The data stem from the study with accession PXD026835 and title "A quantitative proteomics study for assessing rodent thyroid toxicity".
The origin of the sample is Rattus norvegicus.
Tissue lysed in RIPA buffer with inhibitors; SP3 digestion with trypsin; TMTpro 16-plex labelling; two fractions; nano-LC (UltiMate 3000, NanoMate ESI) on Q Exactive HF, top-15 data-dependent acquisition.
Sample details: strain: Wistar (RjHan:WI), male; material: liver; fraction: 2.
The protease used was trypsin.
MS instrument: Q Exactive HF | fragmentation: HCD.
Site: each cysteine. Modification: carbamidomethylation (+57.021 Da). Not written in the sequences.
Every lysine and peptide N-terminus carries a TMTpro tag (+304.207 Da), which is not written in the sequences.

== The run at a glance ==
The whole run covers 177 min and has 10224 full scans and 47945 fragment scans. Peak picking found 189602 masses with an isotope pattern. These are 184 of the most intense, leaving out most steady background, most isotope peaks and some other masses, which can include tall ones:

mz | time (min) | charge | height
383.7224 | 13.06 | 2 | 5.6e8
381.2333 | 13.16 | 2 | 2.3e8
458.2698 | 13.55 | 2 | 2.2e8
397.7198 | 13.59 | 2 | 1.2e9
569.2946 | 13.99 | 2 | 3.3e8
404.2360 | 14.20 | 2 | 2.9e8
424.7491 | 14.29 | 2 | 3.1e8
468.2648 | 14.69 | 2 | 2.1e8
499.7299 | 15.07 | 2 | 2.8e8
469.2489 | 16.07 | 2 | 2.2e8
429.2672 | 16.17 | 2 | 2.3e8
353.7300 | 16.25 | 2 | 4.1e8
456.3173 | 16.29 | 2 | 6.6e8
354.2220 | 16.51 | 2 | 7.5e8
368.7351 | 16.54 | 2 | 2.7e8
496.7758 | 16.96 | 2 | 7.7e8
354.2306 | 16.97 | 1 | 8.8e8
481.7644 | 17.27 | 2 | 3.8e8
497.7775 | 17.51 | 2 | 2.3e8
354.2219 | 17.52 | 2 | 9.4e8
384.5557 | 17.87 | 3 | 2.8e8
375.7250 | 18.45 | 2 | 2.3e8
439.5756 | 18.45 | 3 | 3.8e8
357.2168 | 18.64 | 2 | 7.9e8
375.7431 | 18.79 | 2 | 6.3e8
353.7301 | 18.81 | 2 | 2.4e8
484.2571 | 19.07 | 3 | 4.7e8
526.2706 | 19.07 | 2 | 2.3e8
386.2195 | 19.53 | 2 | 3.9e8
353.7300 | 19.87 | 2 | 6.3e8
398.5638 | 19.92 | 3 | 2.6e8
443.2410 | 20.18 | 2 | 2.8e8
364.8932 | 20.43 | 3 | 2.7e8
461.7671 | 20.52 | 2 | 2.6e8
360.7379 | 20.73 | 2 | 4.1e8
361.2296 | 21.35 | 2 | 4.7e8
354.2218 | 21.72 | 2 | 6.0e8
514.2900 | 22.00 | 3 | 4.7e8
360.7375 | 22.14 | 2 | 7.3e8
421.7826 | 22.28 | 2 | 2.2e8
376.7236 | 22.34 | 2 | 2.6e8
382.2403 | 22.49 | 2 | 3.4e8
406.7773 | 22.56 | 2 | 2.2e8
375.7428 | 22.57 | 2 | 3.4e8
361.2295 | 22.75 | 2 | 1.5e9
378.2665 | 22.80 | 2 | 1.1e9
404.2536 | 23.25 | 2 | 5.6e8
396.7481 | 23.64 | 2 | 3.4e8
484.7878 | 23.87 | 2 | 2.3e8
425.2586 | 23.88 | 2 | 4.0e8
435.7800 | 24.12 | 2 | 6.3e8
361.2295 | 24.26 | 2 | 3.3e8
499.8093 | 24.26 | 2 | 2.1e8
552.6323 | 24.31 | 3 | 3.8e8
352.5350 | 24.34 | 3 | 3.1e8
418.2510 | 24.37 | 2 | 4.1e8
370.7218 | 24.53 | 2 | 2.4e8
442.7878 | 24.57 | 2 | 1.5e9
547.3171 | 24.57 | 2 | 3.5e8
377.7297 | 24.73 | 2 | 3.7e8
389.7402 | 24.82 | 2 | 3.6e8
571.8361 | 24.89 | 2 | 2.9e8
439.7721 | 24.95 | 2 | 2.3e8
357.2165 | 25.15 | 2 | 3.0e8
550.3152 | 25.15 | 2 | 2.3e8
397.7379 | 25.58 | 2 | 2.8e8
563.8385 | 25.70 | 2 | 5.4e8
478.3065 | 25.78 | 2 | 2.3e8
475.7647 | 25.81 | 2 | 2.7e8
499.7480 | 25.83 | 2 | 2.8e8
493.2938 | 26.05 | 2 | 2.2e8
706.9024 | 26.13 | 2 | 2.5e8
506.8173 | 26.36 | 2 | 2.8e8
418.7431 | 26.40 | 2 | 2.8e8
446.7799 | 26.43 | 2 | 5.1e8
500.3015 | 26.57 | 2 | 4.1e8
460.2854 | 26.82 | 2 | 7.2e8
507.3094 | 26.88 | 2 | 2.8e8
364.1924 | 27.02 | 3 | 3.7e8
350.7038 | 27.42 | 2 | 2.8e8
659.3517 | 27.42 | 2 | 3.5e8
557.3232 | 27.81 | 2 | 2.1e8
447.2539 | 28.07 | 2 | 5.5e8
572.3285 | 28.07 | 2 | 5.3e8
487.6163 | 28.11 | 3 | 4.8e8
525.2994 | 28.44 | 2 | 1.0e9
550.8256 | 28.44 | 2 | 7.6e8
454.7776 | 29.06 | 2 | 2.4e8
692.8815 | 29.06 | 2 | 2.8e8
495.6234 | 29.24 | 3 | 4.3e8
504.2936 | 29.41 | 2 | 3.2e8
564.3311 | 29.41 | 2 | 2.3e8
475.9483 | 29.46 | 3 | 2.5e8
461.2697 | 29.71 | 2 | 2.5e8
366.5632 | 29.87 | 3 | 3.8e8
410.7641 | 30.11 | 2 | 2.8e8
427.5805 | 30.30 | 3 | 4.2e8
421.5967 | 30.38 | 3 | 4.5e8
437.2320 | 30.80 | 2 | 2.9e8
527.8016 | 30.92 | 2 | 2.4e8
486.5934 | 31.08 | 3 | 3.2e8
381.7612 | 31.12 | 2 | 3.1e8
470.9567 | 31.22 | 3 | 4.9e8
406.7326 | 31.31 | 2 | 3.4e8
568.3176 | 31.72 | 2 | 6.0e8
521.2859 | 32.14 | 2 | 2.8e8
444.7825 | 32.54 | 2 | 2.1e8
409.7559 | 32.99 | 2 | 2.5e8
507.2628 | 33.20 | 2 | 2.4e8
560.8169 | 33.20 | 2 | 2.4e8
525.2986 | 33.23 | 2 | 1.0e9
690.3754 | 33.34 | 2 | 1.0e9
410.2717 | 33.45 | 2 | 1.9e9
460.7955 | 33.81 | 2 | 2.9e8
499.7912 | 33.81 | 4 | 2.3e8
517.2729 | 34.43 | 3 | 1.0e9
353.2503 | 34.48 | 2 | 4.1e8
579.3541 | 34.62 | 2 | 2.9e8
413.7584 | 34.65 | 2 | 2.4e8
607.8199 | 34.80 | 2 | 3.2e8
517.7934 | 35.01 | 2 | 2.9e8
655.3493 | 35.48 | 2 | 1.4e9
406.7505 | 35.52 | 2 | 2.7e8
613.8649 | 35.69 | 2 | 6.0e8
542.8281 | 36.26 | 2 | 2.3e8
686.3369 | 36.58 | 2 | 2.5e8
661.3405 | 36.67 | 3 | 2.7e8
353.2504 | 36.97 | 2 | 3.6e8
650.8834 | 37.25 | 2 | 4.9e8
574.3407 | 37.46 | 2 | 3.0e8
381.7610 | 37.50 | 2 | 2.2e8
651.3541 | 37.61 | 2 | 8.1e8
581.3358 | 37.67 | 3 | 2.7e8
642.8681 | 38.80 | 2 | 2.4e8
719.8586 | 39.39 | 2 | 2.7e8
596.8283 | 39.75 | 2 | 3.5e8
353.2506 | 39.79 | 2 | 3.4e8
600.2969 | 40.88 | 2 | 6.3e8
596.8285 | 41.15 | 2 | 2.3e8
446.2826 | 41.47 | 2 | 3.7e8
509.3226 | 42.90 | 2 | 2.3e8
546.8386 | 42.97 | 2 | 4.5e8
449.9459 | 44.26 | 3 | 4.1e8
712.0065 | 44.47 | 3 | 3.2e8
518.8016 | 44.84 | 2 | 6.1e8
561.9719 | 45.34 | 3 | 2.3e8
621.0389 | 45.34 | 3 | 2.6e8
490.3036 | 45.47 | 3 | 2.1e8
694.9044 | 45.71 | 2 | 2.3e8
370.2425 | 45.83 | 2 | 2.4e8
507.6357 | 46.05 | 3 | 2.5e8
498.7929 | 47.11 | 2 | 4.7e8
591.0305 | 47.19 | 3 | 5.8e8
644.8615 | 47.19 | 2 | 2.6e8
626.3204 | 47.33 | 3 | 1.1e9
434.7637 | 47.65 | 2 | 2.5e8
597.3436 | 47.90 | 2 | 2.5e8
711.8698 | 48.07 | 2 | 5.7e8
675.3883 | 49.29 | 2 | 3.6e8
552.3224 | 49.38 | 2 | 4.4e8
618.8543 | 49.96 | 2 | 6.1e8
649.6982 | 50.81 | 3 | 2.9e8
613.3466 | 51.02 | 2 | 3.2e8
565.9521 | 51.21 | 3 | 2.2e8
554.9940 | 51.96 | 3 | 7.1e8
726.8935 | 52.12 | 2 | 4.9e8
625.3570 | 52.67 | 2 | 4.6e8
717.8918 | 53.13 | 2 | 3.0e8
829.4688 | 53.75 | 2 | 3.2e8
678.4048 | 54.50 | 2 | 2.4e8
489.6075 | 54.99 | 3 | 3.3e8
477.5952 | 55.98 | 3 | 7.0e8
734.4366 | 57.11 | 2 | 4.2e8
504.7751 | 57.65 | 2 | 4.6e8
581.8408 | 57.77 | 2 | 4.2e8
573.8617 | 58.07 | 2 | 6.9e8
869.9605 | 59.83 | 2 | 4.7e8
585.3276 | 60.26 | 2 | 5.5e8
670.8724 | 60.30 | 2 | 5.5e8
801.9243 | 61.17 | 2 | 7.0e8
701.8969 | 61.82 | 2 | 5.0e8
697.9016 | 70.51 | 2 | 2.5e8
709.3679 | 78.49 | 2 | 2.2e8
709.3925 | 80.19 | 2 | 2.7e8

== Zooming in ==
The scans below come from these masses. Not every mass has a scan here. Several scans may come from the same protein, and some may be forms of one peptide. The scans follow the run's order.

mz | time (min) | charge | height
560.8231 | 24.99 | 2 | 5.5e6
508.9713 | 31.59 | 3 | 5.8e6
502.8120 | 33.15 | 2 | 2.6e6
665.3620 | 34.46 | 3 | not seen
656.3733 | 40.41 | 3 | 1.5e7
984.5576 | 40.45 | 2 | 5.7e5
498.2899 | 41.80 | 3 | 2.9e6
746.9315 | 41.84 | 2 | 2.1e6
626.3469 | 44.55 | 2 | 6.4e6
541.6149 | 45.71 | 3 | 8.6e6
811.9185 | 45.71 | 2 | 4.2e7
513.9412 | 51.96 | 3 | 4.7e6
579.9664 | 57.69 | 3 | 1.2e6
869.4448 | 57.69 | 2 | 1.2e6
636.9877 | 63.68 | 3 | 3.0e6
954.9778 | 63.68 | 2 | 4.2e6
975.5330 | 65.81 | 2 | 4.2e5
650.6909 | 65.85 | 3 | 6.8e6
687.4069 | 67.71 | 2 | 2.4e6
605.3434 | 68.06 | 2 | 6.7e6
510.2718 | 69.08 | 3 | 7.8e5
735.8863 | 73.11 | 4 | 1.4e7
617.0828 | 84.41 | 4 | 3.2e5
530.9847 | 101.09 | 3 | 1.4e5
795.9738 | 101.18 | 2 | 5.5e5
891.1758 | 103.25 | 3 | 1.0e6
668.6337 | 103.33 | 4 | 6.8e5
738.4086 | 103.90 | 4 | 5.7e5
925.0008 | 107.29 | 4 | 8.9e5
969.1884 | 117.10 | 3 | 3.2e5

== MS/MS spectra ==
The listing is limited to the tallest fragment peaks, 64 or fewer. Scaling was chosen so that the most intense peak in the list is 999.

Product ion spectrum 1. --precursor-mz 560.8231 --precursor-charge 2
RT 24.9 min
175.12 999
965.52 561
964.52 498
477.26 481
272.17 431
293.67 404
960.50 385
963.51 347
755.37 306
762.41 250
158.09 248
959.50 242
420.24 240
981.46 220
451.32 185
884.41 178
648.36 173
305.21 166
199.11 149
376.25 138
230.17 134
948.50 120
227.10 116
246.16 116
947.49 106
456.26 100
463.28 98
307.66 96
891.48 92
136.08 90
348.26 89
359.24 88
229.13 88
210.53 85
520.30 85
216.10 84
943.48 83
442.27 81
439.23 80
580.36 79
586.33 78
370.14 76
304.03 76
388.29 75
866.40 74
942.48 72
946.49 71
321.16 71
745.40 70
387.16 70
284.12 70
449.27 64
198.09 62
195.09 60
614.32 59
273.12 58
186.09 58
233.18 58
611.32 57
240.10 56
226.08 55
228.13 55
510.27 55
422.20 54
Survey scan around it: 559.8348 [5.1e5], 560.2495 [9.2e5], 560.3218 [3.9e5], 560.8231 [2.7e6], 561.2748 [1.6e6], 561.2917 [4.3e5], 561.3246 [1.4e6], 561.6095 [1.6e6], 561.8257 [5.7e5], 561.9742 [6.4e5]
Interpretation: ASGQNLAR, 0.99
From: Cytosol aminopeptidase (Lap3, Q68FS4)
Fragment annotation:
y(1) 175.12
b(5) 762.41
y(1)-NH3 158.09
b(4) 648.36
tag ion 305.21
b(1) 376.25
y(2) 246.16
y(4)-NH3 456.26
b(2) 463.28
a(1) 348.26
y(3) 359.24
y(2)-NH3 229.13
b(3) 520.30
y(7) 745.40
int. SGQN 387.16
int. SGQ 273.12

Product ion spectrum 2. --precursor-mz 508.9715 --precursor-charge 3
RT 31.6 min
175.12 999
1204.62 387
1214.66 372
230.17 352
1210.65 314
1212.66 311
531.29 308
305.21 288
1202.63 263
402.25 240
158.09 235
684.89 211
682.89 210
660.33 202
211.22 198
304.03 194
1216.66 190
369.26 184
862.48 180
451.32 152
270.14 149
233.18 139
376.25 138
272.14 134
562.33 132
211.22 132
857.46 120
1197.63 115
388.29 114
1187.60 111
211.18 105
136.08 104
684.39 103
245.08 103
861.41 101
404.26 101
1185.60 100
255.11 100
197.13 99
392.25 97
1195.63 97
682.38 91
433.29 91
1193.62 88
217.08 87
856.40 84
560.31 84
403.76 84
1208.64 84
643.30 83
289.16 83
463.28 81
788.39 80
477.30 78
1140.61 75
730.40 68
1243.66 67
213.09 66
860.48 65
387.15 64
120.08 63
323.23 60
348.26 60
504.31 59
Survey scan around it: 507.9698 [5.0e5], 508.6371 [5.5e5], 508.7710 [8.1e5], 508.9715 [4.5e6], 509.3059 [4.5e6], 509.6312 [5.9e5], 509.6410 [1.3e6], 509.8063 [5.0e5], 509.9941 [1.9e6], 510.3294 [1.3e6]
Interpretation: KQEELNR, 0.99
From: Secretory carrier-associated membrane protein (Scamp3, E9PTW1)
Fragment annotation:
y(1) 175.12
y(4) 531.29
tag ion 305.21
y(3) 402.25
y(1)-NH3 158.09
y(5) 660.33
b(1)^2 369.26
y(2)-NH3 272.14
b(4)^2 562.33
b(2)^2 433.29
y(5)-NH3 643.30
y(2) 289.16
y(6) 788.39
int. QEE 387.15

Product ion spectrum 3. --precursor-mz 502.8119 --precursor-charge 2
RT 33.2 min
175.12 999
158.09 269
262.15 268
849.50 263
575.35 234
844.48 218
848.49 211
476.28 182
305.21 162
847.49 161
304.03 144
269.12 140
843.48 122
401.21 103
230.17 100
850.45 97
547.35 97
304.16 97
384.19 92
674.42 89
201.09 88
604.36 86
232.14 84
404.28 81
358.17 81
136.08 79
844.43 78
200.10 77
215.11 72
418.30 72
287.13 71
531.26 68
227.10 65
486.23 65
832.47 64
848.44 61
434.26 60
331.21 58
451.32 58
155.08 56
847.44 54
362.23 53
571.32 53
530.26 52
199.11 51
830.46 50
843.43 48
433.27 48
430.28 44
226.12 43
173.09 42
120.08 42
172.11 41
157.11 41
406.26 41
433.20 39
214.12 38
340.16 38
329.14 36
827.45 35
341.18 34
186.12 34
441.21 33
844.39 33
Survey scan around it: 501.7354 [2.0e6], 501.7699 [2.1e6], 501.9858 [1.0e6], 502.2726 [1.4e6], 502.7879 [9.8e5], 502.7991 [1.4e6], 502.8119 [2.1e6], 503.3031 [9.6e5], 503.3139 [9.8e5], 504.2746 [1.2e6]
Interpretation: GNVVVGR, 0.99
From: NADPH:adrenodoxin oxidoreductase, mitochondrial (Fdxr, P56522)
Fragment annotation:
y(1) 175.12
y(1)-NH3 158.09
b(3) 575.35
b(2) 476.28
tag ion 305.21
a(3) 547.35
b(4) 674.42
y(2) 232.14
y(2)-NH3 215.11
y(3) 331.21
b(1) 362.23
y(4) 430.28
y(1)-H2O 157.11

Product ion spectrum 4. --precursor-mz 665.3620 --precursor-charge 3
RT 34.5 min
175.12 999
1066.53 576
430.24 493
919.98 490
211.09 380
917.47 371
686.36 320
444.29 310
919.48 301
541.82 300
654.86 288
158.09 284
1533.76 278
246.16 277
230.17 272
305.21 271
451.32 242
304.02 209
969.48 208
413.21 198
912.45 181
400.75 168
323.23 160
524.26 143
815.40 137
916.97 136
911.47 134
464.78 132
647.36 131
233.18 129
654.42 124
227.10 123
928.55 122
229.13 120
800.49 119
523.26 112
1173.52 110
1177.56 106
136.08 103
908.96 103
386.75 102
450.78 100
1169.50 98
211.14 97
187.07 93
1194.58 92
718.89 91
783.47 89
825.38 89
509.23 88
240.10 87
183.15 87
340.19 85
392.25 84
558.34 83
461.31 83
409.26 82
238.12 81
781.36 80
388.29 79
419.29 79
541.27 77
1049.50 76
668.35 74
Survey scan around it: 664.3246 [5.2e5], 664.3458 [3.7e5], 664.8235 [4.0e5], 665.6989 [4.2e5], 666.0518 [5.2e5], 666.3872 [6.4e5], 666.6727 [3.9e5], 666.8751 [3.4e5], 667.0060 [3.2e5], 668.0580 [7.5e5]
Interpretation: RPLEQPGPEQQPSAR, 0.99
From: Vinexin (Sorbs3, A6HTJ5)
Fragment annotation:
y(1) 175.12
y(10) 1066.53
y(4) 430.24
y(6) 686.36
b(7)^2 541.82
b(9)^2 654.86
y(1)-NH3 158.09
y(14) 1533.76
y(2) 246.16
tag ion 305.21
y(9) 969.48
y(4)-NH3 413.21
y(8) 912.45
b(4)^2 400.75
y(7) 815.40
b(5)^2 464.78
b(3)-NH3 654.42
int. PE 227.10
b(5) 928.55
y(2)-NH3 229.13
b(4) 800.49
y(11)-NH3 1177.56
int. PL 211.14
y(11) 1194.58
b(10)^2 718.89
b(4)-NH3 783.47
int. PGPEQ 509.23
int. PL-CO 183.15
int. PLE 340.19
b(1) 461.31
y(5)-NH3 541.27
y(10)-NH3 1049.50
y(6)-H2O 668.35

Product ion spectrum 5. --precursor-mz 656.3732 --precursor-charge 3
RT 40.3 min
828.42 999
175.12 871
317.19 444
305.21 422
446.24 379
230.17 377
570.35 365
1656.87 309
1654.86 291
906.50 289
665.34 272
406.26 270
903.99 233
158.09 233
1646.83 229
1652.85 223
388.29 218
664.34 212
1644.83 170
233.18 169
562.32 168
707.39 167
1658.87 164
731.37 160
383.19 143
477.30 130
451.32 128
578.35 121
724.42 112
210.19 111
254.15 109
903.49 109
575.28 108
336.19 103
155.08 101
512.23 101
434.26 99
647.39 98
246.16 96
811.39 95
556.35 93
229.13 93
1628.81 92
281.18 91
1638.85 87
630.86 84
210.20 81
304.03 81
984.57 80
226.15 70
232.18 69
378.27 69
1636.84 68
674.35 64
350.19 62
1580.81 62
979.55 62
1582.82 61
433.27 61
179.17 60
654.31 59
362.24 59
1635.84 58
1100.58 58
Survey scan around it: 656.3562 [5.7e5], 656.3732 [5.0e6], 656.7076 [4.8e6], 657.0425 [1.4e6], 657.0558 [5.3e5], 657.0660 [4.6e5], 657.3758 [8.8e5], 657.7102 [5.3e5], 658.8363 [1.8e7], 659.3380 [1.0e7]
Interpretation: TATEKPGVEEAAR, 0.99
From: NADPH:adrenodoxin oxidoreductase, mitochondrial (Fdxr, P56522)
Fragment annotation:
y(8) 828.42
y(1) 175.12
y(3) 317.19
tag ion 305.21
y(4) 446.24
b(5)^2 570.35
b(1) 406.26
y(1)-NH3 158.09
b(4) 707.39
y(7) 731.37
int. PGVE 383.19
b(2) 477.30
b(3) 578.35
int. PGV 254.15
y(5) 575.28
int. PG 155.08
int. PGVEE 512.23
b(7)^2 647.39
y(2) 246.16
y(8)-NH3 811.39
y(2)-NH3 229.13
y(9)^2 630.86
a(1) 378.27
y(6) 674.35

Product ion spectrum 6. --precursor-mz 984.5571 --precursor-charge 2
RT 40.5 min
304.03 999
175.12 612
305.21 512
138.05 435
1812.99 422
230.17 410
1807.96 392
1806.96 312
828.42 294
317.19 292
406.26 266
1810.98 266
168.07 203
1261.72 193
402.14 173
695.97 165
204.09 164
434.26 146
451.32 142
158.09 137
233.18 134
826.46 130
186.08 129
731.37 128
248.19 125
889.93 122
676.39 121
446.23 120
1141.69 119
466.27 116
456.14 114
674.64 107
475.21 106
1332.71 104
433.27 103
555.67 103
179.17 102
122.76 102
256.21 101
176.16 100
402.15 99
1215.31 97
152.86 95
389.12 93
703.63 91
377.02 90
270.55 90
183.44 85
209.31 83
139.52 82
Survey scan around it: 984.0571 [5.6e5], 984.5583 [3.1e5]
Interpretation: TATEKPGVEEAAR with an M+1 precursor, 0.99
From: NADPH:adrenodoxin oxidoreductase, mitochondrial (Fdxr, P56522)
Fragment annotation:
y(1) 175.12
tag ion 305.21
y(8) 828.42
y(3) 317.19
b(1) 406.26
y(1)-NH3 158.09
y(7) 731.37
y(4) 446.23

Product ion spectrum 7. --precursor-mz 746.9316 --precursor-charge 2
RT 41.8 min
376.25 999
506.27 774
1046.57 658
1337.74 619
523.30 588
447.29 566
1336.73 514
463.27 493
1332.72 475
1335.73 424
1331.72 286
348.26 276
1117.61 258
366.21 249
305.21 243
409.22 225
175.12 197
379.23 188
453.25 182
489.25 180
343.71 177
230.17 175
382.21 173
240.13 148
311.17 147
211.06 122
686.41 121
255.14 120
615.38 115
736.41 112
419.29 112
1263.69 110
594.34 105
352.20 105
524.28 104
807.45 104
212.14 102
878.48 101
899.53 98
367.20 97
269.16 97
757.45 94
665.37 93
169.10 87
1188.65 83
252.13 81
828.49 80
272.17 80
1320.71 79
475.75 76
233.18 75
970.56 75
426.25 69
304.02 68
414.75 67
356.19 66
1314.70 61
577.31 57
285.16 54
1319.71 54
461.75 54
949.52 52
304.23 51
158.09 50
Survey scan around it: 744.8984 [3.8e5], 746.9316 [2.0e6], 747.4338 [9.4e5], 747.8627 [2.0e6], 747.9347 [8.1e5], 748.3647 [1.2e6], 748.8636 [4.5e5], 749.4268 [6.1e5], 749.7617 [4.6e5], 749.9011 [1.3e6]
Interpretation: AAPAAAAAAPPGPR, 0.99
From: Dihydrolipoyllysine-residue acetyltransferase component of pyruvate dehydrogenase complex, mitochondrial (Dlat, P08461)
Fragment annotation:
b(1) 376.25
y(5)-NH3 506.27
y(12) 1046.57
y(5) 523.30
b(2) 447.29
a(1) 348.26
y(13) 1117.61
tag ion 305.21
y(4)-NH3 409.22
y(1) 175.12
int. PAAAAA 453.25
int. PAAAA 382.21
int. APA 240.13
int. APAA 311.17
b(5) 686.41
y(2)-NH3 255.14
b(4) 615.38
y(8) 736.41
a(2) 419.29
y(6) 594.34
y(9) 807.45
y(10) 878.48
b(8) 899.53
b(6) 757.45
y(7) 665.37
int. AP 169.10
int. PPG 252.13
b(7) 828.49
y(2) 272.17
b(9) 970.56
y(4) 426.25
y(6)-NH3 577.31
int. AAAA 285.16
y(11) 949.52
y(1)-NH3 158.09

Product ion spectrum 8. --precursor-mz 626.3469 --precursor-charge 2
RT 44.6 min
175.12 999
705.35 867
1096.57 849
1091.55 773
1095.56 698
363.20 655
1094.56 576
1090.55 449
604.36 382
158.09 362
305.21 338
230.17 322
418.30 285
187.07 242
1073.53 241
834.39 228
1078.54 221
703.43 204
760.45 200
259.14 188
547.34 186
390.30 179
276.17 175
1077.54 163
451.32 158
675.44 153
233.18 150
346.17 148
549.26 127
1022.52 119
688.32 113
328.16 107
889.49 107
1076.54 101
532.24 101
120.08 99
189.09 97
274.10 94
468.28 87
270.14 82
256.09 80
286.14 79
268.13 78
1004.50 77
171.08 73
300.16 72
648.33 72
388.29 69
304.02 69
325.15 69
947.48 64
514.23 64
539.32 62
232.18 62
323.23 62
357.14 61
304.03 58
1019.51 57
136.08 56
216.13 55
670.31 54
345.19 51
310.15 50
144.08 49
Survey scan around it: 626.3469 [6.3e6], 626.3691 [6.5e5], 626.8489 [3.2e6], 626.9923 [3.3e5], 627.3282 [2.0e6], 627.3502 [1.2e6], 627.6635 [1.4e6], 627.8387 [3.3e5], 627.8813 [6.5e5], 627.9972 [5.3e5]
Interpretation: LEGVGESTR, 0.99
From: NADPH:adrenodoxin oxidoreductase, mitochondrial (Fdxr, P56522)
Fragment annotation:
y(1) 175.12
y(7) 705.35
y(3) 363.20
b(3) 604.36
y(1)-NH3 158.09
tag ion 305.21
b(1) 418.30
int. EG 187.07
y(8) 834.39
b(4) 703.43
b(5) 760.45
y(2)-NH3 259.14
b(2) 547.34
a(1) 390.30
y(2) 276.17
a(4) 675.44
y(3)-NH3 346.17
y(5) 549.26
y(7)-NH3 688.32
b(6) 889.49
y(5)-NH3 532.24
int. ST 189.09
int. GES 274.10
int. GES-H2O 256.09
int. EGV 286.14
int. EGV-H2O 268.13
int. ST-H2O 171.08
y(6) 648.33
y(3)-H2O 345.19

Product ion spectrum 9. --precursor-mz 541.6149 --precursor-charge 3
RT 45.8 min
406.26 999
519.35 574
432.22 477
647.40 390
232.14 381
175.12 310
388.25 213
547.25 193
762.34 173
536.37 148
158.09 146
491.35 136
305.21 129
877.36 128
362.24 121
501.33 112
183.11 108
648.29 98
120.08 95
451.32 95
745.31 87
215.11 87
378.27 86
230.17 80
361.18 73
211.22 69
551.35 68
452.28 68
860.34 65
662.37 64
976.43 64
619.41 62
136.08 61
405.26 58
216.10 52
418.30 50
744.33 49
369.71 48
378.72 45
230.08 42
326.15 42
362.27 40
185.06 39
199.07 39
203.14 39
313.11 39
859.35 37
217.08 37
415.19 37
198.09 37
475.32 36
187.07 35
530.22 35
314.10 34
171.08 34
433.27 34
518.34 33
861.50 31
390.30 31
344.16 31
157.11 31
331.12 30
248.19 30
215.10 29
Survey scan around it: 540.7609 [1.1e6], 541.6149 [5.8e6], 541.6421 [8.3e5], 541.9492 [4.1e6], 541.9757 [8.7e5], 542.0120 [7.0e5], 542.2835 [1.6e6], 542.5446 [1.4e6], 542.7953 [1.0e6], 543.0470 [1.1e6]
Interpretation: TIQVDNTDAEGR, 0.99
From: Cytosol aminopeptidase (Lap3, Q68FS4)
Fragment annotation:
b(1) 406.26
b(2) 519.35
y(4) 432.22
b(3) 647.40
y(2) 232.14
y(1) 175.12
y(5) 547.25
y(7) 762.34
y(1)-NH3 158.09
a(2) 491.35
tag ion 305.21
y(8) 877.36
b(2)-H2O 501.33
y(6) 648.29
y(7)-NH3 745.31
y(2)-NH3 215.11
a(1) 378.27
y(3) 361.18
y(8)-NH3 860.34
y(9) 976.43
a(3) 619.41
int. NT 216.10
y(7)-H2O 744.33
int. DN 230.08
int. TD-H2O 199.07
int. DNT-H2O 313.11
y(8)-H2O 859.35
int. TD 217.08
y(4)-NH3 415.19
int. NT-H2O 198.09
int. DA 187.07
y(5)-NH3 530.22
b(5) 861.50
y(3)-NH3 344.16
y(1)-H2O 157.11
int. DNT 331.12
int. VD 215.10

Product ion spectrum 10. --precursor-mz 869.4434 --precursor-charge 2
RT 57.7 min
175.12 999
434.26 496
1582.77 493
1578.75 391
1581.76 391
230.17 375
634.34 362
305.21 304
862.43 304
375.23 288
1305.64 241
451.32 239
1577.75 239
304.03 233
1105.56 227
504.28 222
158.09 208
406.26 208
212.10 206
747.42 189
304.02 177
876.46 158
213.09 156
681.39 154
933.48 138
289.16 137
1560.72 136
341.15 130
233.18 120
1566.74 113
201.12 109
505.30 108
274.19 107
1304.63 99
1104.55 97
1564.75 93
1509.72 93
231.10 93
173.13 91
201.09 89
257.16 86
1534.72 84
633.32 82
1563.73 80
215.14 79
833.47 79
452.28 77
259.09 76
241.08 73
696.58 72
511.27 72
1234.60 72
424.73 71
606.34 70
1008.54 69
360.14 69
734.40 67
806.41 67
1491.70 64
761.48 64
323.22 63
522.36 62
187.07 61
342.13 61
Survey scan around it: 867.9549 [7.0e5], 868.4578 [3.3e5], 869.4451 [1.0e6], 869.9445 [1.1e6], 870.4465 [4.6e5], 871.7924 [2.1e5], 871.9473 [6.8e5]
Interpretation: EAELEGATEETVR, 0.99
From: Methylthioribose-1-phosphate isomerase (Mri1, Q5HZE4)
Fragment annotation:
y(1) 175.12
b(1) 434.26
b(3) 634.34
tag ion 305.21
y(8) 862.43
y(3) 375.23
y(4) 504.28
y(1)-NH3 158.09
a(1) 406.26
b(4) 747.42
b(5) 876.46
int. TE-H2O 213.09
b(6) 933.48
int. TV 201.12
b(2) 505.30
y(2) 274.19
y(12) 1304.63
y(10) 1104.55
int. TE 231.10
int. TV-CO 173.13
int. AE 201.09
y(2)-NH3 257.16
y(5) 633.32
int. EE 259.09
int. EE-H2O 241.08
a(3) 606.34
int. TEE 360.14
int. EG 187.07
int. TEE-H2O 342.13

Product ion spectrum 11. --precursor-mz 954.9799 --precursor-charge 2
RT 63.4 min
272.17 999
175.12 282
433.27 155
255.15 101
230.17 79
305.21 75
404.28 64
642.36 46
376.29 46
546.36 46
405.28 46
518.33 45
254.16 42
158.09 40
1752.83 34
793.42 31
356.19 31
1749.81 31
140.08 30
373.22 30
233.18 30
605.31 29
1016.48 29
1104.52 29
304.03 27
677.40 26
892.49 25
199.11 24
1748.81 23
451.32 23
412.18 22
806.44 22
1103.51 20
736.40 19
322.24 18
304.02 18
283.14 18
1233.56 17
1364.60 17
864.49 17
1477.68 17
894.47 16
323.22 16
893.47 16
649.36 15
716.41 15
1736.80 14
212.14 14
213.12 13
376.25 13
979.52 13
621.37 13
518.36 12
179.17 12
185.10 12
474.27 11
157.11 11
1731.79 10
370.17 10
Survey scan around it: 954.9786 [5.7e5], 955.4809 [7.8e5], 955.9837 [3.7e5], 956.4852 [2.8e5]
Interpretation: QLMESPANEMTPTR, 0.95
From: Cytosol aminopeptidase (Lap3, Q68FS4)
Fragment annotation:
y(1) 175.12
b(1) 433.27
tag ion 305.21
b(2) 546.36
a(1) 405.28
y(1)-NH3 158.09
y(3)-NH3 356.19
y(3) 373.22
y(5) 605.31
y(9) 1016.48
b(3) 677.40
int. PANE 412.18
b(4) 806.44
y(10) 1103.51
int. PAN 283.14
b(5) 13C 894.47
b(5) 893.47
a(2) 518.36
y(4) 474.27
y(1)-H2O 157.11
int. SPAN 370.17

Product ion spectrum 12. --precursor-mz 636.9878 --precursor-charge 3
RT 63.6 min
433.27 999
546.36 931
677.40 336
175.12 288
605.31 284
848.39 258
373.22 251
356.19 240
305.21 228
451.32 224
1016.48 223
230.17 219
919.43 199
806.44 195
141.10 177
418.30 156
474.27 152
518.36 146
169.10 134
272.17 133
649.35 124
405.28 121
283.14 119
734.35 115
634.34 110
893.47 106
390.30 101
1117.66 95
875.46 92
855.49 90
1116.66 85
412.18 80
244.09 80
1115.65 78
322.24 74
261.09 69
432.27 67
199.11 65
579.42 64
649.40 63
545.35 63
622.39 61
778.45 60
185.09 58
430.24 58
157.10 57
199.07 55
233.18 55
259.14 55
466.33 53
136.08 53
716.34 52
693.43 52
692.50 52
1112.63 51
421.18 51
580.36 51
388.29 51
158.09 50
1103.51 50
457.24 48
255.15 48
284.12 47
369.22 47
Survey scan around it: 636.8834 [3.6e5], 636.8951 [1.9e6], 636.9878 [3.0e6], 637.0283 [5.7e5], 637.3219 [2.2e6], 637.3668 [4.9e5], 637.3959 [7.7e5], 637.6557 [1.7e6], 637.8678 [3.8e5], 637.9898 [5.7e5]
The same neutral mass as scan 11, in a different charge state and at about the same time. Shared peaks include that scan's b(4), b(5), y(1), y(3), y(4), y(5), y(9) and y(10).
Interpretation: QLMESPANEMTPTR, 0.99
From: Cytosol aminopeptidase (Lap3, Q68FS4)
Fragment annotation:
b(1) 433.27
b(2) 546.36
b(3) 677.40
y(1) 175.12
y(5) 605.31
y(7) 848.39
y(3) 373.22
y(3)-NH3 356.19
tag ion 305.21
y(9) 1016.48
y(8) 919.43
b(4) 806.44
int. PA-CO 141.10
y(4) 474.27
a(2) 518.36
int. PA 169.10
a(1) 405.28
int. PAN 283.14
y(6) 734.35
b(5) 893.47
b(5)-H2O 875.46
int. PANE 412.18
int. NE 244.09
int. ME 261.09
int. TP 199.11
a(3) 649.40
a(4) 778.45
int. SP 185.09
int. SP-CO 157.10
y(2)-NH3 259.14
y(6)-H2O 716.34
y(1)-NH3 158.09
y(10) 1103.51
y(4)-NH3 457.24

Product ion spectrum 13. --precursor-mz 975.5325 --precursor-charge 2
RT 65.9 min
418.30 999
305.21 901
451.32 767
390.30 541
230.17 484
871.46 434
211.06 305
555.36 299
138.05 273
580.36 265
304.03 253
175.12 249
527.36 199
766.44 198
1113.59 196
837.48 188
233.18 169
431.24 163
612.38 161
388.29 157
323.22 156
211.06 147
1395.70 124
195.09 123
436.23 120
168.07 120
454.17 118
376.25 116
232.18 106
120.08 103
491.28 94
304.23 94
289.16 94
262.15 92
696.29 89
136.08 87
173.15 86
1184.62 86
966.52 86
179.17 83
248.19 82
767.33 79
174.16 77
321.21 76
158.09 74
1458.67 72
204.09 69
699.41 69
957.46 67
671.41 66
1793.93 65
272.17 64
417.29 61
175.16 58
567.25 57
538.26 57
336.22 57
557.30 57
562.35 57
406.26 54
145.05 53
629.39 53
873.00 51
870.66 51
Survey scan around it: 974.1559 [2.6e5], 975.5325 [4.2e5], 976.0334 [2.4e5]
Interpretation: LHGSGDLEAWEK, 0.99
From: Cytosol aminopeptidase (Lap3, Q68FS4)
Fragment annotation:
b(1) 418.30
tag ion 305.21
y(1) 451.32
a(1) 390.30
b(6) 871.46
b(2) 555.36
y(2) 580.36
a(2) 527.36
y(3) 766.44
b(8) 1113.59
y(4) 837.48
b(3) 612.38
y(10) 1395.70
int. HG 195.09
b(6)^2 436.23
b(9) 1184.62
y(5) 966.52
b(4) 699.41
a(4) 671.41
b(8)^2 557.30
y(2)-H2O 562.35

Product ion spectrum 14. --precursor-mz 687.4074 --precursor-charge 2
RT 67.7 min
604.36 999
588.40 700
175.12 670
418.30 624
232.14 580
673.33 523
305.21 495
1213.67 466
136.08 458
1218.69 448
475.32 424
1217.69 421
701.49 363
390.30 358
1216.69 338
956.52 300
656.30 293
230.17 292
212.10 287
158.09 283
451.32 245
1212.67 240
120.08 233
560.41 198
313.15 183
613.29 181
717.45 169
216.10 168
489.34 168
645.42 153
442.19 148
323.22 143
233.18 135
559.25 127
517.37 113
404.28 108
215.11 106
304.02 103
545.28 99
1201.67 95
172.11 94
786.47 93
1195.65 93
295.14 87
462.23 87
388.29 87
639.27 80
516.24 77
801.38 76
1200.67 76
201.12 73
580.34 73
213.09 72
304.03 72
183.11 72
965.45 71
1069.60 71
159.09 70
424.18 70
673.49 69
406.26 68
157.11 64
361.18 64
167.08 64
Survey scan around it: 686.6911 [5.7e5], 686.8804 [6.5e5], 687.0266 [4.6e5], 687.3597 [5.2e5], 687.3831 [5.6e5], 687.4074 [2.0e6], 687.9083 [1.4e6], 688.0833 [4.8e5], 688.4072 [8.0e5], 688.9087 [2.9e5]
Interpretation: LGIIPNTEGR, 0.99
From: NADPH:adrenodoxin oxidoreductase, mitochondrial (Fdxr, P56522)
Fragment annotation:
b(3) 588.40
y(1) 175.12
b(1) 418.30
y(2) 232.14
y(6) 673.33
tag ion 305.21
b(2) 475.32
b(4) 701.49
a(1) 390.30
y(9) 956.52
y(6)-NH3 656.30
y(1)-NH3 158.09
a(3) 560.41
int. PNT 313.15
int. PNTE 442.19
y(5)-NH3 559.25
y(2)-NH3 215.11
int. PNT-H2O 295.14
y(4) 462.23
a(4) 673.49
y(1)-H2O 157.11
y(3) 361.18

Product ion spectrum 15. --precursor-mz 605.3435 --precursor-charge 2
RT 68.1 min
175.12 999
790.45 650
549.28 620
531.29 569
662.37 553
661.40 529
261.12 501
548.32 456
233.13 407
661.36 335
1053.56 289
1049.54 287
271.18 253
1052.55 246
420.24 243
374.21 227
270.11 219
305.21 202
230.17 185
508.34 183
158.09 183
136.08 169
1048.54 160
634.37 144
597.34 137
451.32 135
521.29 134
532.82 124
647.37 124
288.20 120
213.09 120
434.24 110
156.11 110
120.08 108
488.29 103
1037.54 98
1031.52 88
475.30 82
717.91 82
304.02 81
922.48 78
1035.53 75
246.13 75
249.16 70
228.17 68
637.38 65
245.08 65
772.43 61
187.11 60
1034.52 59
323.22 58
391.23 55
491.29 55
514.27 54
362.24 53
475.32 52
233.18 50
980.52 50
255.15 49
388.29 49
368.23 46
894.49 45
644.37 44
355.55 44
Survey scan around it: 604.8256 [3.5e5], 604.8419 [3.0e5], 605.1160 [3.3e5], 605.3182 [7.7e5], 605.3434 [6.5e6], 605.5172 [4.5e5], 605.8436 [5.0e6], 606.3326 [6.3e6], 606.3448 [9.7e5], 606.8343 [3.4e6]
Interpretation: DEIPYLR, 0.99
From: Cytosol aminopeptidase (Lap3, Q68FS4) (or a close relative)
Fragment annotation:
y(1) 175.12
y(6) 790.45
b(2) 549.28
y(4)-NH3 531.29
b(3) 662.37
y(5) 661.40
int. PY 261.12
y(4) 548.32
int. PY-CO 233.13
y(2)-NH3 271.18
b(1) 420.24
int. IPY 374.21
tag ion 305.21
y(1)-NH3 158.09
imm Y 136.08
a(3) 634.37
a(2) 521.29
y(2) 288.20
y(3)-NH3 434.24
b(5) 922.48
y(6)-H2O 772.43
a(5) 894.49
y(5)-NH3 644.37

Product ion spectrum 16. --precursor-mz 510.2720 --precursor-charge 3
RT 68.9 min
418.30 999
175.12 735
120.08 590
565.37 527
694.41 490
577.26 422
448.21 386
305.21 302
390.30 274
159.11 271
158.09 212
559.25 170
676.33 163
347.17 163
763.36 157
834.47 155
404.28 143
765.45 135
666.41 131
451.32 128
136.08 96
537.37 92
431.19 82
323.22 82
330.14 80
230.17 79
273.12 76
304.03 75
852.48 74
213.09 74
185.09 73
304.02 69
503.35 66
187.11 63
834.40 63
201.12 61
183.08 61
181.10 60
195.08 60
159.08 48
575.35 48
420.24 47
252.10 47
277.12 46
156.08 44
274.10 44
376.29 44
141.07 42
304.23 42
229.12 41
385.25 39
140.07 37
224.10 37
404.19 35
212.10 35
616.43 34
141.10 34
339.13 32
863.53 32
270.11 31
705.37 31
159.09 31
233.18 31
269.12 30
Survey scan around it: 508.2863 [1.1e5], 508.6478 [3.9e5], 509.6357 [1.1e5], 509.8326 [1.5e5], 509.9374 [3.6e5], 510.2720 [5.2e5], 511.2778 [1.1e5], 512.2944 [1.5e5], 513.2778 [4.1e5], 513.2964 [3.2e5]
Interpretation: LFEASVETGDR with an M+1 precursor, 0.99
From: Cytosol aminopeptidase (Lap3, Q68FS4)
Fragment annotation:
b(1) 418.30
y(1) 175.12
imm F 120.08
b(2) 565.37
b(3) 694.41
y(5) 577.26
y(4) 448.21
tag ion 305.21
a(1) 390.30
int. SV-CO 159.11
y(1)-NH3 158.09
y(5)-H2O 559.25
y(6) 676.33
y(3) 347.17
y(7) 763.36
b(5)-H2O 834.47
b(4) 765.45
a(3) 666.41
a(2) 537.37
y(4)-NH3 431.19
y(3)-NH3 330.14
y(2)-NH3 273.12
b(5) 852.48
int. SV 187.11
y(8) 834.40
int. VE-CO 201.12
int. AS 159.08
int. FE 277.12
int. TGD 274.10
int. AS-H2O 141.07
int. VE 229.12

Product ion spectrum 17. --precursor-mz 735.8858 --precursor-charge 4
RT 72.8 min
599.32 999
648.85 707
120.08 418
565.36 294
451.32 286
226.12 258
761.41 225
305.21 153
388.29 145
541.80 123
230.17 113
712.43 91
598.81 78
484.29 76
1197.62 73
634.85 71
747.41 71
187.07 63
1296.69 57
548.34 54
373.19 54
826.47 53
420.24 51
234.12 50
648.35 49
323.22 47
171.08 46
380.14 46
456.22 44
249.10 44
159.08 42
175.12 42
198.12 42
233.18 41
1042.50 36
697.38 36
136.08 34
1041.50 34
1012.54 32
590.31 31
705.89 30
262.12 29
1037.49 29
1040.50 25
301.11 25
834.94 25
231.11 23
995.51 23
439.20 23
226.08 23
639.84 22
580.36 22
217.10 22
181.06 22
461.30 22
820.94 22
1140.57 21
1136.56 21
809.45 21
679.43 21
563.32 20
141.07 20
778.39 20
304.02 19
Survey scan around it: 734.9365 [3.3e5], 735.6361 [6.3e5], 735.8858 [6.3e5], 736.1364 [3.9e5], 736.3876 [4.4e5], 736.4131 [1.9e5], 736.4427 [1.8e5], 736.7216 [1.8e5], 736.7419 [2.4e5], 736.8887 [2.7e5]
Interpretation: DKDDDVPQFTSAGENFNK with an M+1 precursor, 0.99
From: Cytosol aminopeptidase (Lap3, Q68FS4)
Fragment annotation:
b(5)^2 599.32
b(6)^2 648.85
imm F 120.08
y(2) 565.36
y(1) 451.32
int. PQ 226.12
b(8)^2 761.41
tag ion 305.21
b(4)^2 541.80
y(3) 712.43
b(3)^2 484.29
b(5) 1197.62
int. GE 187.07
b(6) 1296.69
y(2)-NH3 548.34
int. PQF 373.19
y(4) 826.47
b(1) 420.24
int. NF-CO 234.12
int. SA 159.08
int. PQ-CO 198.12
b(7)^2 697.38
y(6) 1012.54
b(5)-H2O^2 590.31
int. NF 262.12
int. GEN 301.11
b(9)^2 834.94
y(6)-NH3 995.51
b(6)-H2O^2 639.84
y(4)-NH3 809.45
int. SA-H2O 141.07
int. KDDD 778.39

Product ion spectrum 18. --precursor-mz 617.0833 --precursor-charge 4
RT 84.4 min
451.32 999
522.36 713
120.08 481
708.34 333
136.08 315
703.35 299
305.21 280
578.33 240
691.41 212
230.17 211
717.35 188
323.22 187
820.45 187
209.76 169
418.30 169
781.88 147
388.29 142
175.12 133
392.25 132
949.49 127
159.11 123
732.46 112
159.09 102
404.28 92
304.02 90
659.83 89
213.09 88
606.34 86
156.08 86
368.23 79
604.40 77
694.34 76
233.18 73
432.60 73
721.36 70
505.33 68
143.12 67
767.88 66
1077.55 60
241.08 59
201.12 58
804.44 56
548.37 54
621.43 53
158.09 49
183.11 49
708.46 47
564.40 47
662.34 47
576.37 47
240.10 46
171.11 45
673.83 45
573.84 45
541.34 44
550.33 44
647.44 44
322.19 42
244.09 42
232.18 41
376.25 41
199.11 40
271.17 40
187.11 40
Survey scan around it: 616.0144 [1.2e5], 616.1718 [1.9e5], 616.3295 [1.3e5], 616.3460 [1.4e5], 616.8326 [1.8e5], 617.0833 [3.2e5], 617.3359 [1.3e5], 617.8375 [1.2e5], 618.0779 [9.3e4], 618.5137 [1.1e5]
Interpretation: SWIEEQEM(ox)GSFLSVAK, 0.90
From: Cytosol aminopeptidase (Lap3, Q68FS4)
Fragment annotation:
y(1) 451.32
y(2) 522.36
imm F 120.08
tag ion 305.21
b(2) 578.33
b(3) 691.41
b(4) 820.45
b(1) 392.25
b(5) 949.49
int. SV-CO 159.11
imm W 159.09
y(3)-NH3 604.40
y(2)-NH3 505.33
int. VA-CO 143.12
b(6) 1077.55
int. LS 201.12
y(3) 621.43
int. LS-H2O 183.11
y(4) 708.46
int. VA 171.11
a(2) 550.33
int. SV 187.11

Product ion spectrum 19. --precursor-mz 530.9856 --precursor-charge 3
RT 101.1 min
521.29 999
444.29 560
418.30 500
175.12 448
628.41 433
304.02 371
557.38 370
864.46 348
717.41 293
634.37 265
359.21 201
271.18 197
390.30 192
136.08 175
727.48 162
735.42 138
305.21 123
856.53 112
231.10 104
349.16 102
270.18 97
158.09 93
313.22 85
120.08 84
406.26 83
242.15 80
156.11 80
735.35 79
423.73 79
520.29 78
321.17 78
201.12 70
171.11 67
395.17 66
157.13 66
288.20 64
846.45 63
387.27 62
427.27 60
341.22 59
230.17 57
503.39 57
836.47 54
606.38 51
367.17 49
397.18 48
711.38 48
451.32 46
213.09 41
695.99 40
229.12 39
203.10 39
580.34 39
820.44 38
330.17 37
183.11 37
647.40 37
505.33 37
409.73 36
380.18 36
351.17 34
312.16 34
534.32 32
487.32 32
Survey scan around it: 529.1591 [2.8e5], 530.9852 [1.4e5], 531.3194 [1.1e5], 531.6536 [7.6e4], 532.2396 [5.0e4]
Interpretation: TDITEVALGVLR, 0.99
From: NADPH:adrenodoxin oxidoreductase, mitochondrial (Fdxr, P56522)
Fragment annotation:
b(2) 521.29
y(4) 444.29
y(1) 175.12
y(6) 628.41
y(5) 557.38
b(5) 864.46
b(4)-H2O 717.41
b(3) 634.37
y(2)-NH3 271.18
y(7) 727.48
b(4) 735.42
tag ion 305.21
y(8) 856.53
int. TE 231.10
int. LGV 270.18
y(1)-NH3 158.09
b(1) 406.26
int. ALG 242.15
int. DI-CO 201.12
int. VA 171.11
y(2) 288.20
b(5)-H2O 846.45
y(3) 387.27
y(4)-NH3 427.27
int. VALG 341.22
a(5) 836.47
a(3) 606.38
int. TE-H2O 213.09
int. DI 229.12
int. TE-CO 203.10
int. DIT 330.17
int. DIT-H2O 312.16

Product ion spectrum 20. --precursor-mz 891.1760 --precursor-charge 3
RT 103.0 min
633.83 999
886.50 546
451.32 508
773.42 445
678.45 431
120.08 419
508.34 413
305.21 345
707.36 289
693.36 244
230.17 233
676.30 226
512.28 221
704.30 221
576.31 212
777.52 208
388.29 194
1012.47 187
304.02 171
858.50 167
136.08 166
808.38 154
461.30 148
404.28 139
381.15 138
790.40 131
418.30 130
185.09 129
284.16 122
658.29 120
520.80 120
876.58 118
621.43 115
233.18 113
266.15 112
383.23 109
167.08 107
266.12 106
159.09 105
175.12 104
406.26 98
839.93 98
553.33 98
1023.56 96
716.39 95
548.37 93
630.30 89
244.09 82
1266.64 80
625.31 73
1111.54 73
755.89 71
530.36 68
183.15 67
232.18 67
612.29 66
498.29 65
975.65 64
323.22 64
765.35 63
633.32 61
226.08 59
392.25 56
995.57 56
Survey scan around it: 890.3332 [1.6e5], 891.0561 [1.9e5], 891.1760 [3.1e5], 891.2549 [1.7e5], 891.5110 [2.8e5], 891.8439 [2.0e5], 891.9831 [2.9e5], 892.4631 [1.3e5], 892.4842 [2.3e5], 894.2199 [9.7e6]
Interpretation: TFYGLHQDFPSVVVVGLGK, 0.99
From: Cytosol aminopeptidase (Lap3, Q68FS4)
Fragment annotation:
b(8)^2 633.83
b(5) 886.50
y(1) 451.32
b(4) 773.42
y(4) 678.45
imm F 120.08
y(2) 508.34
tag ion 305.21
b(9)^2 707.36
b(6)^2 512.28
b(7)^2 576.31
y(5) 777.52
a(5) 858.50
imm Y 136.08
int. HQD 381.15
b(11)-H2O^2 790.40
int. PS 185.09
int. PSV 284.16
y(6) 876.58
y(3) 621.43
int. PSV-H2O 266.15
int. PSVV 383.23
int. PS-H2O 167.08
int. HQ 266.12
b(1) 406.26
b(12)-H2O^2 839.93
b(2) 553.33
b(6) 1023.56
b(3) 716.39
int. QD 244.09
b(8) 1266.64
b(8)-NH3^2 625.31
b(10)^2 755.89
y(7) 975.65
a(6) 995.57

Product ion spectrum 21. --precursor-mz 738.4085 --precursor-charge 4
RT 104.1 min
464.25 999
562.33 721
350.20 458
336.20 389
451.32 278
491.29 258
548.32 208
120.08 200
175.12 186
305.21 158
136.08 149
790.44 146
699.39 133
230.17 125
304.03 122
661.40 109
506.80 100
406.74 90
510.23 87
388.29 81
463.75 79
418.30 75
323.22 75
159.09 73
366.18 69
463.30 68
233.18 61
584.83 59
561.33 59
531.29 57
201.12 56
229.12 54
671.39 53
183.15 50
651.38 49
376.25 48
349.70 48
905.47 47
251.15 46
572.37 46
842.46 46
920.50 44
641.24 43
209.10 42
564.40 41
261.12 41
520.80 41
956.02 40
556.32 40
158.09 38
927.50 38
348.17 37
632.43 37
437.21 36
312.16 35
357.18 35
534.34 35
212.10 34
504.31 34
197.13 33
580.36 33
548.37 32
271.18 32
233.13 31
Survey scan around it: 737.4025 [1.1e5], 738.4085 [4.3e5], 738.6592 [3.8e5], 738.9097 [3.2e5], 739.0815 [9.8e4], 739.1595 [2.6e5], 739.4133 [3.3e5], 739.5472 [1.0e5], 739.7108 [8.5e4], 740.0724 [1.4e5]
Compared with scan 15, the neutral mass is about 1740.93 Da heavier. Shared peaks include scan 15's y(1), y(4), y(5) and y(6).
Interpretation: WAHLDIAGVMTNKDEIPYLR, 0.99
From: Cytosol aminopeptidase (Lap3, Q68FS4)
Fragment annotation:
b(5)^2 464.25
b(2) 562.33
b(3)^2 350.20
b(1) 491.29
y(4) 548.32
y(1) 175.12
tag ion 305.21
imm Y 136.08
y(6) 790.44
b(3) 699.39
y(5) 661.40
b(4)^2 406.74
imm W 159.09
int. HLD 366.18
a(1) 463.30
b(8)^2 584.83
y(4)-NH3 531.29
int. LD-CO 201.12
int. LD 229.12
a(3) 671.39
y(7) 905.47
int. HL 251.15
y(11)^2 842.46
y(13)^2 920.50
int. AH 209.10
int. PY 261.12
b(6)^2 520.80
y(14)^2 956.02
b(7)^2 556.32
y(1)-NH3 158.09
b(5) 927.50
int. AHLD 437.21
int. DIAG 357.18
a(2) 534.34
y(2)-NH3 271.18
int. PY-CO 233.13

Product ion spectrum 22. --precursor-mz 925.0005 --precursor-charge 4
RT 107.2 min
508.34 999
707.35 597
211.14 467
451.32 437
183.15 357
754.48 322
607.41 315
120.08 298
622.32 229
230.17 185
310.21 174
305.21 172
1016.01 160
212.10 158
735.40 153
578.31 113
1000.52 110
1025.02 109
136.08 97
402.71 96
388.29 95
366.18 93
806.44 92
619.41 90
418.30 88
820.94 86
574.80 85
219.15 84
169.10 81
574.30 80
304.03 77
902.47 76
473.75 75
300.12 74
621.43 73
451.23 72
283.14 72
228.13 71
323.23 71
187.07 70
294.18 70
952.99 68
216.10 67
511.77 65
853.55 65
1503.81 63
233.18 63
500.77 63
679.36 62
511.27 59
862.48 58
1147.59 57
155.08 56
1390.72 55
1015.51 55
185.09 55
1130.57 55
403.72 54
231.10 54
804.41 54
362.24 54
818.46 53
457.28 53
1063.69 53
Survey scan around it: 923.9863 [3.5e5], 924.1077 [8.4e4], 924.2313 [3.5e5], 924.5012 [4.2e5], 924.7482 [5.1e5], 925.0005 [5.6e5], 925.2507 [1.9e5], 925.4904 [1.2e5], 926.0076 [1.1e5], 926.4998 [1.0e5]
Interpretation: GSEEPPVFLEIHYTGSPNATEAPLVFVGK with an M+3 precursor, 0.90
From: Cytosol aminopeptidase (Lap3, Q68FS4)
Fragment annotation:
y(2) 508.34
b(4) 707.35
int. PL 211.14
y(1) 451.32
int. PL-CO 183.15
y(4) 754.48
y(3) 607.41
imm F 120.08
int. PLV 310.21
tag ion 305.21
b(16)-H2O^2 13C 1016.01
int. PN 212.10
b(3) 578.31
b(7) 1000.52
imm Y 136.08
int. AP 169.10
int. PNA 283.14
int. PPV 294.18
y(5) 853.55
a(4) 679.36
b(8) 1147.59
b(16)-H2O^2 1015.51
int. SP 185.09
int. TE 231.10
b(5) 804.41
b(1) 362.24
int. PVFL 457.28
y(7) 1063.69

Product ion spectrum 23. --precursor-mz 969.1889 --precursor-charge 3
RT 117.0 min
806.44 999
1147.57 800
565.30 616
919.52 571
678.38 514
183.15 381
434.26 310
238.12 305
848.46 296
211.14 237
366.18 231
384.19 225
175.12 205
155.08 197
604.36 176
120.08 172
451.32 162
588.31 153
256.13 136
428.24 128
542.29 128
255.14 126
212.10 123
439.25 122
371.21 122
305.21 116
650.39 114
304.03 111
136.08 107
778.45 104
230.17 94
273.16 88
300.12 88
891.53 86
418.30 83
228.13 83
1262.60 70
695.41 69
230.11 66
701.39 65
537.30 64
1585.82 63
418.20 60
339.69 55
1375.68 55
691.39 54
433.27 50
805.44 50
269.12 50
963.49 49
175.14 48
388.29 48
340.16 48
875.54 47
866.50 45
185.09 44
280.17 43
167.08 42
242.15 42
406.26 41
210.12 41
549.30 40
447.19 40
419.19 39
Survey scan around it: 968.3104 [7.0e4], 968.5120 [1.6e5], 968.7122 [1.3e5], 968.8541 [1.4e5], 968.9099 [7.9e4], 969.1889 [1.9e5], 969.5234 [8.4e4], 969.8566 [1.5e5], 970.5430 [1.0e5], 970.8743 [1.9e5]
Interpretation: EMIQLP(ox)GTQPILDPSDFLGLQDR with an M+2 precursor, 0.85; or EMIQLPGTQP(ox)ILDPSDFLGLQDR with an M+2 precursor, 0.05
Same sequence; the site is what is uncertain.
From: NADPH:adrenodoxin oxidoreductase, mitochondrial (Fdxr, P56522)
Fragment annotation under the best match:
b(4) 806.44
y(10) 1147.57
b(2) 565.30
b(5) 919.52
b(3) 678.38
int. PI-CO 183.15
b(1) 434.26
y(7) 848.46
int. PI 211.14
int. GTQP 384.19
y(1) 175.12
imm F 120.08
y(5) 588.31
int. TQ-H2O 212.10
int. PILD 439.25
tag ion 305.21
a(3) 650.39
a(4) 778.45
int. DPS 300.12
a(5) 891.53
y(11) 1262.60
int. TQ 230.11
y(6) 701.39
a(2) 537.30
y(14) 1585.82
y(3) 418.20
y(12) 1375.68
y(8) 963.49
int. PS 185.09
int. PS-H2O 167.08
int. IQ 242.15
a(1) 406.26
int. PSDF 447.19

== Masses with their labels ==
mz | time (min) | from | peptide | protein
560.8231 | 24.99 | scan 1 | ASGQNLAR | Lap3
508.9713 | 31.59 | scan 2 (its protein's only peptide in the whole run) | KQEELNR | Scamp3 (rests on one peptide)
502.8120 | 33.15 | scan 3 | GNVVVGR | Fdxr
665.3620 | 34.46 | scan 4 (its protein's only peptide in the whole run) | RPLEQPGPEQQPSAR | Sorbs3 (rests on one peptide)
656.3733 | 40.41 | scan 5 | TATEKPGVEEAAR | Fdxr
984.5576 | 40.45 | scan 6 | TATEKPGVEEAAR with an M+1 precursor | Fdxr
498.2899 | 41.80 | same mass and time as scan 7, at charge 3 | AAPAAAAAAPPGPR | Dlat
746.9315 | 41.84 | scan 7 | AAPAAAAAAPPGPR | Dlat
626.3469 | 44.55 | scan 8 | LEGVGESTR | Fdxr
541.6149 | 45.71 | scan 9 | TIQVDNTDAEGR | Lap3
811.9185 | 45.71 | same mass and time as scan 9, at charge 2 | TIQVDNTDAEGR | Lap3
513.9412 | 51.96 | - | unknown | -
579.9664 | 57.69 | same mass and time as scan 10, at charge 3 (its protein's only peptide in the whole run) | EAELEGATEETVR | Mri1 (rests on one peptide)
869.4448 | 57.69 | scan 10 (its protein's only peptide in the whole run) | EAELEGATEETVR | Mri1 (rests on one peptide)
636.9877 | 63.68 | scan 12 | QLMESPANEMTPTR | Lap3
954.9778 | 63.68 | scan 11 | QLMESPANEMTPTR | Lap3
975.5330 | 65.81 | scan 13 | LHGSGDLEAWEK | Lap3
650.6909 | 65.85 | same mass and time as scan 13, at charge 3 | LHGSGDLEAWEK | Lap3
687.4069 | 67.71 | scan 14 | LGIIPNTEGR | Fdxr
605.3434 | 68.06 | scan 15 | DEIPYLR | Lap3 (or a close relative)
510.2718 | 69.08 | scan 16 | LFEASVETGDR with an M+1 precursor | Lap3
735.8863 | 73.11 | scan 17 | DKDDDVPQFTSAGENFNK with an M+1 precursor | Lap3
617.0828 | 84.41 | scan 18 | SWIEEQEM(ox)GSFLSVAK | Lap3
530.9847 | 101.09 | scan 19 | TDITEVALGVLR | Fdxr
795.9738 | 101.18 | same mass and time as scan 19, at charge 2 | TDITEVALGVLR | Fdxr
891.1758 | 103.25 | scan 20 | TFYGLHQDFPSVVVVGLGK | Lap3
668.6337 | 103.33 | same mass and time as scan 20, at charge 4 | TFYGLHQDFPSVVVVGLGK | Lap3
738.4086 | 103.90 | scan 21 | WAHLDIAGVMTNKDEIPYLR | Lap3
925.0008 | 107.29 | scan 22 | GSEEPPVFLEIHYTGSPNATEAPLVFVGK with an M+3 precursor | Lap3
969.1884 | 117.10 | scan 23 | EMIQLP(ox)GTQPILDPSDFLGLQDR with an M+2 precursor (site uncertain) | Fdxr

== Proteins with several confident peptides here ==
- Scans 1, 9, 11, 12, 13, 15, 16, 17, 18, 20, 21 and 22: 11 peptides of Cytosol aminopeptidase (Lap3, Q68FS4). These scans cover residues 44-61, 85-103, 177-188, 193-214, 238-282, 357-368, 418-428 and 477-496 of its 519 residues. 1 of the peptides could also come from a close relative.
- Scans 3, 5, 6, 8, 14, 19 and 23: 6 peptides of NADPH:adrenodoxin oxidoreductase, mitochondrial (Fdxr, P56522). These scans cover residues 112-118, 208-219, 246-268, 286-298, 336-344 and 380-389 of its 494 residues.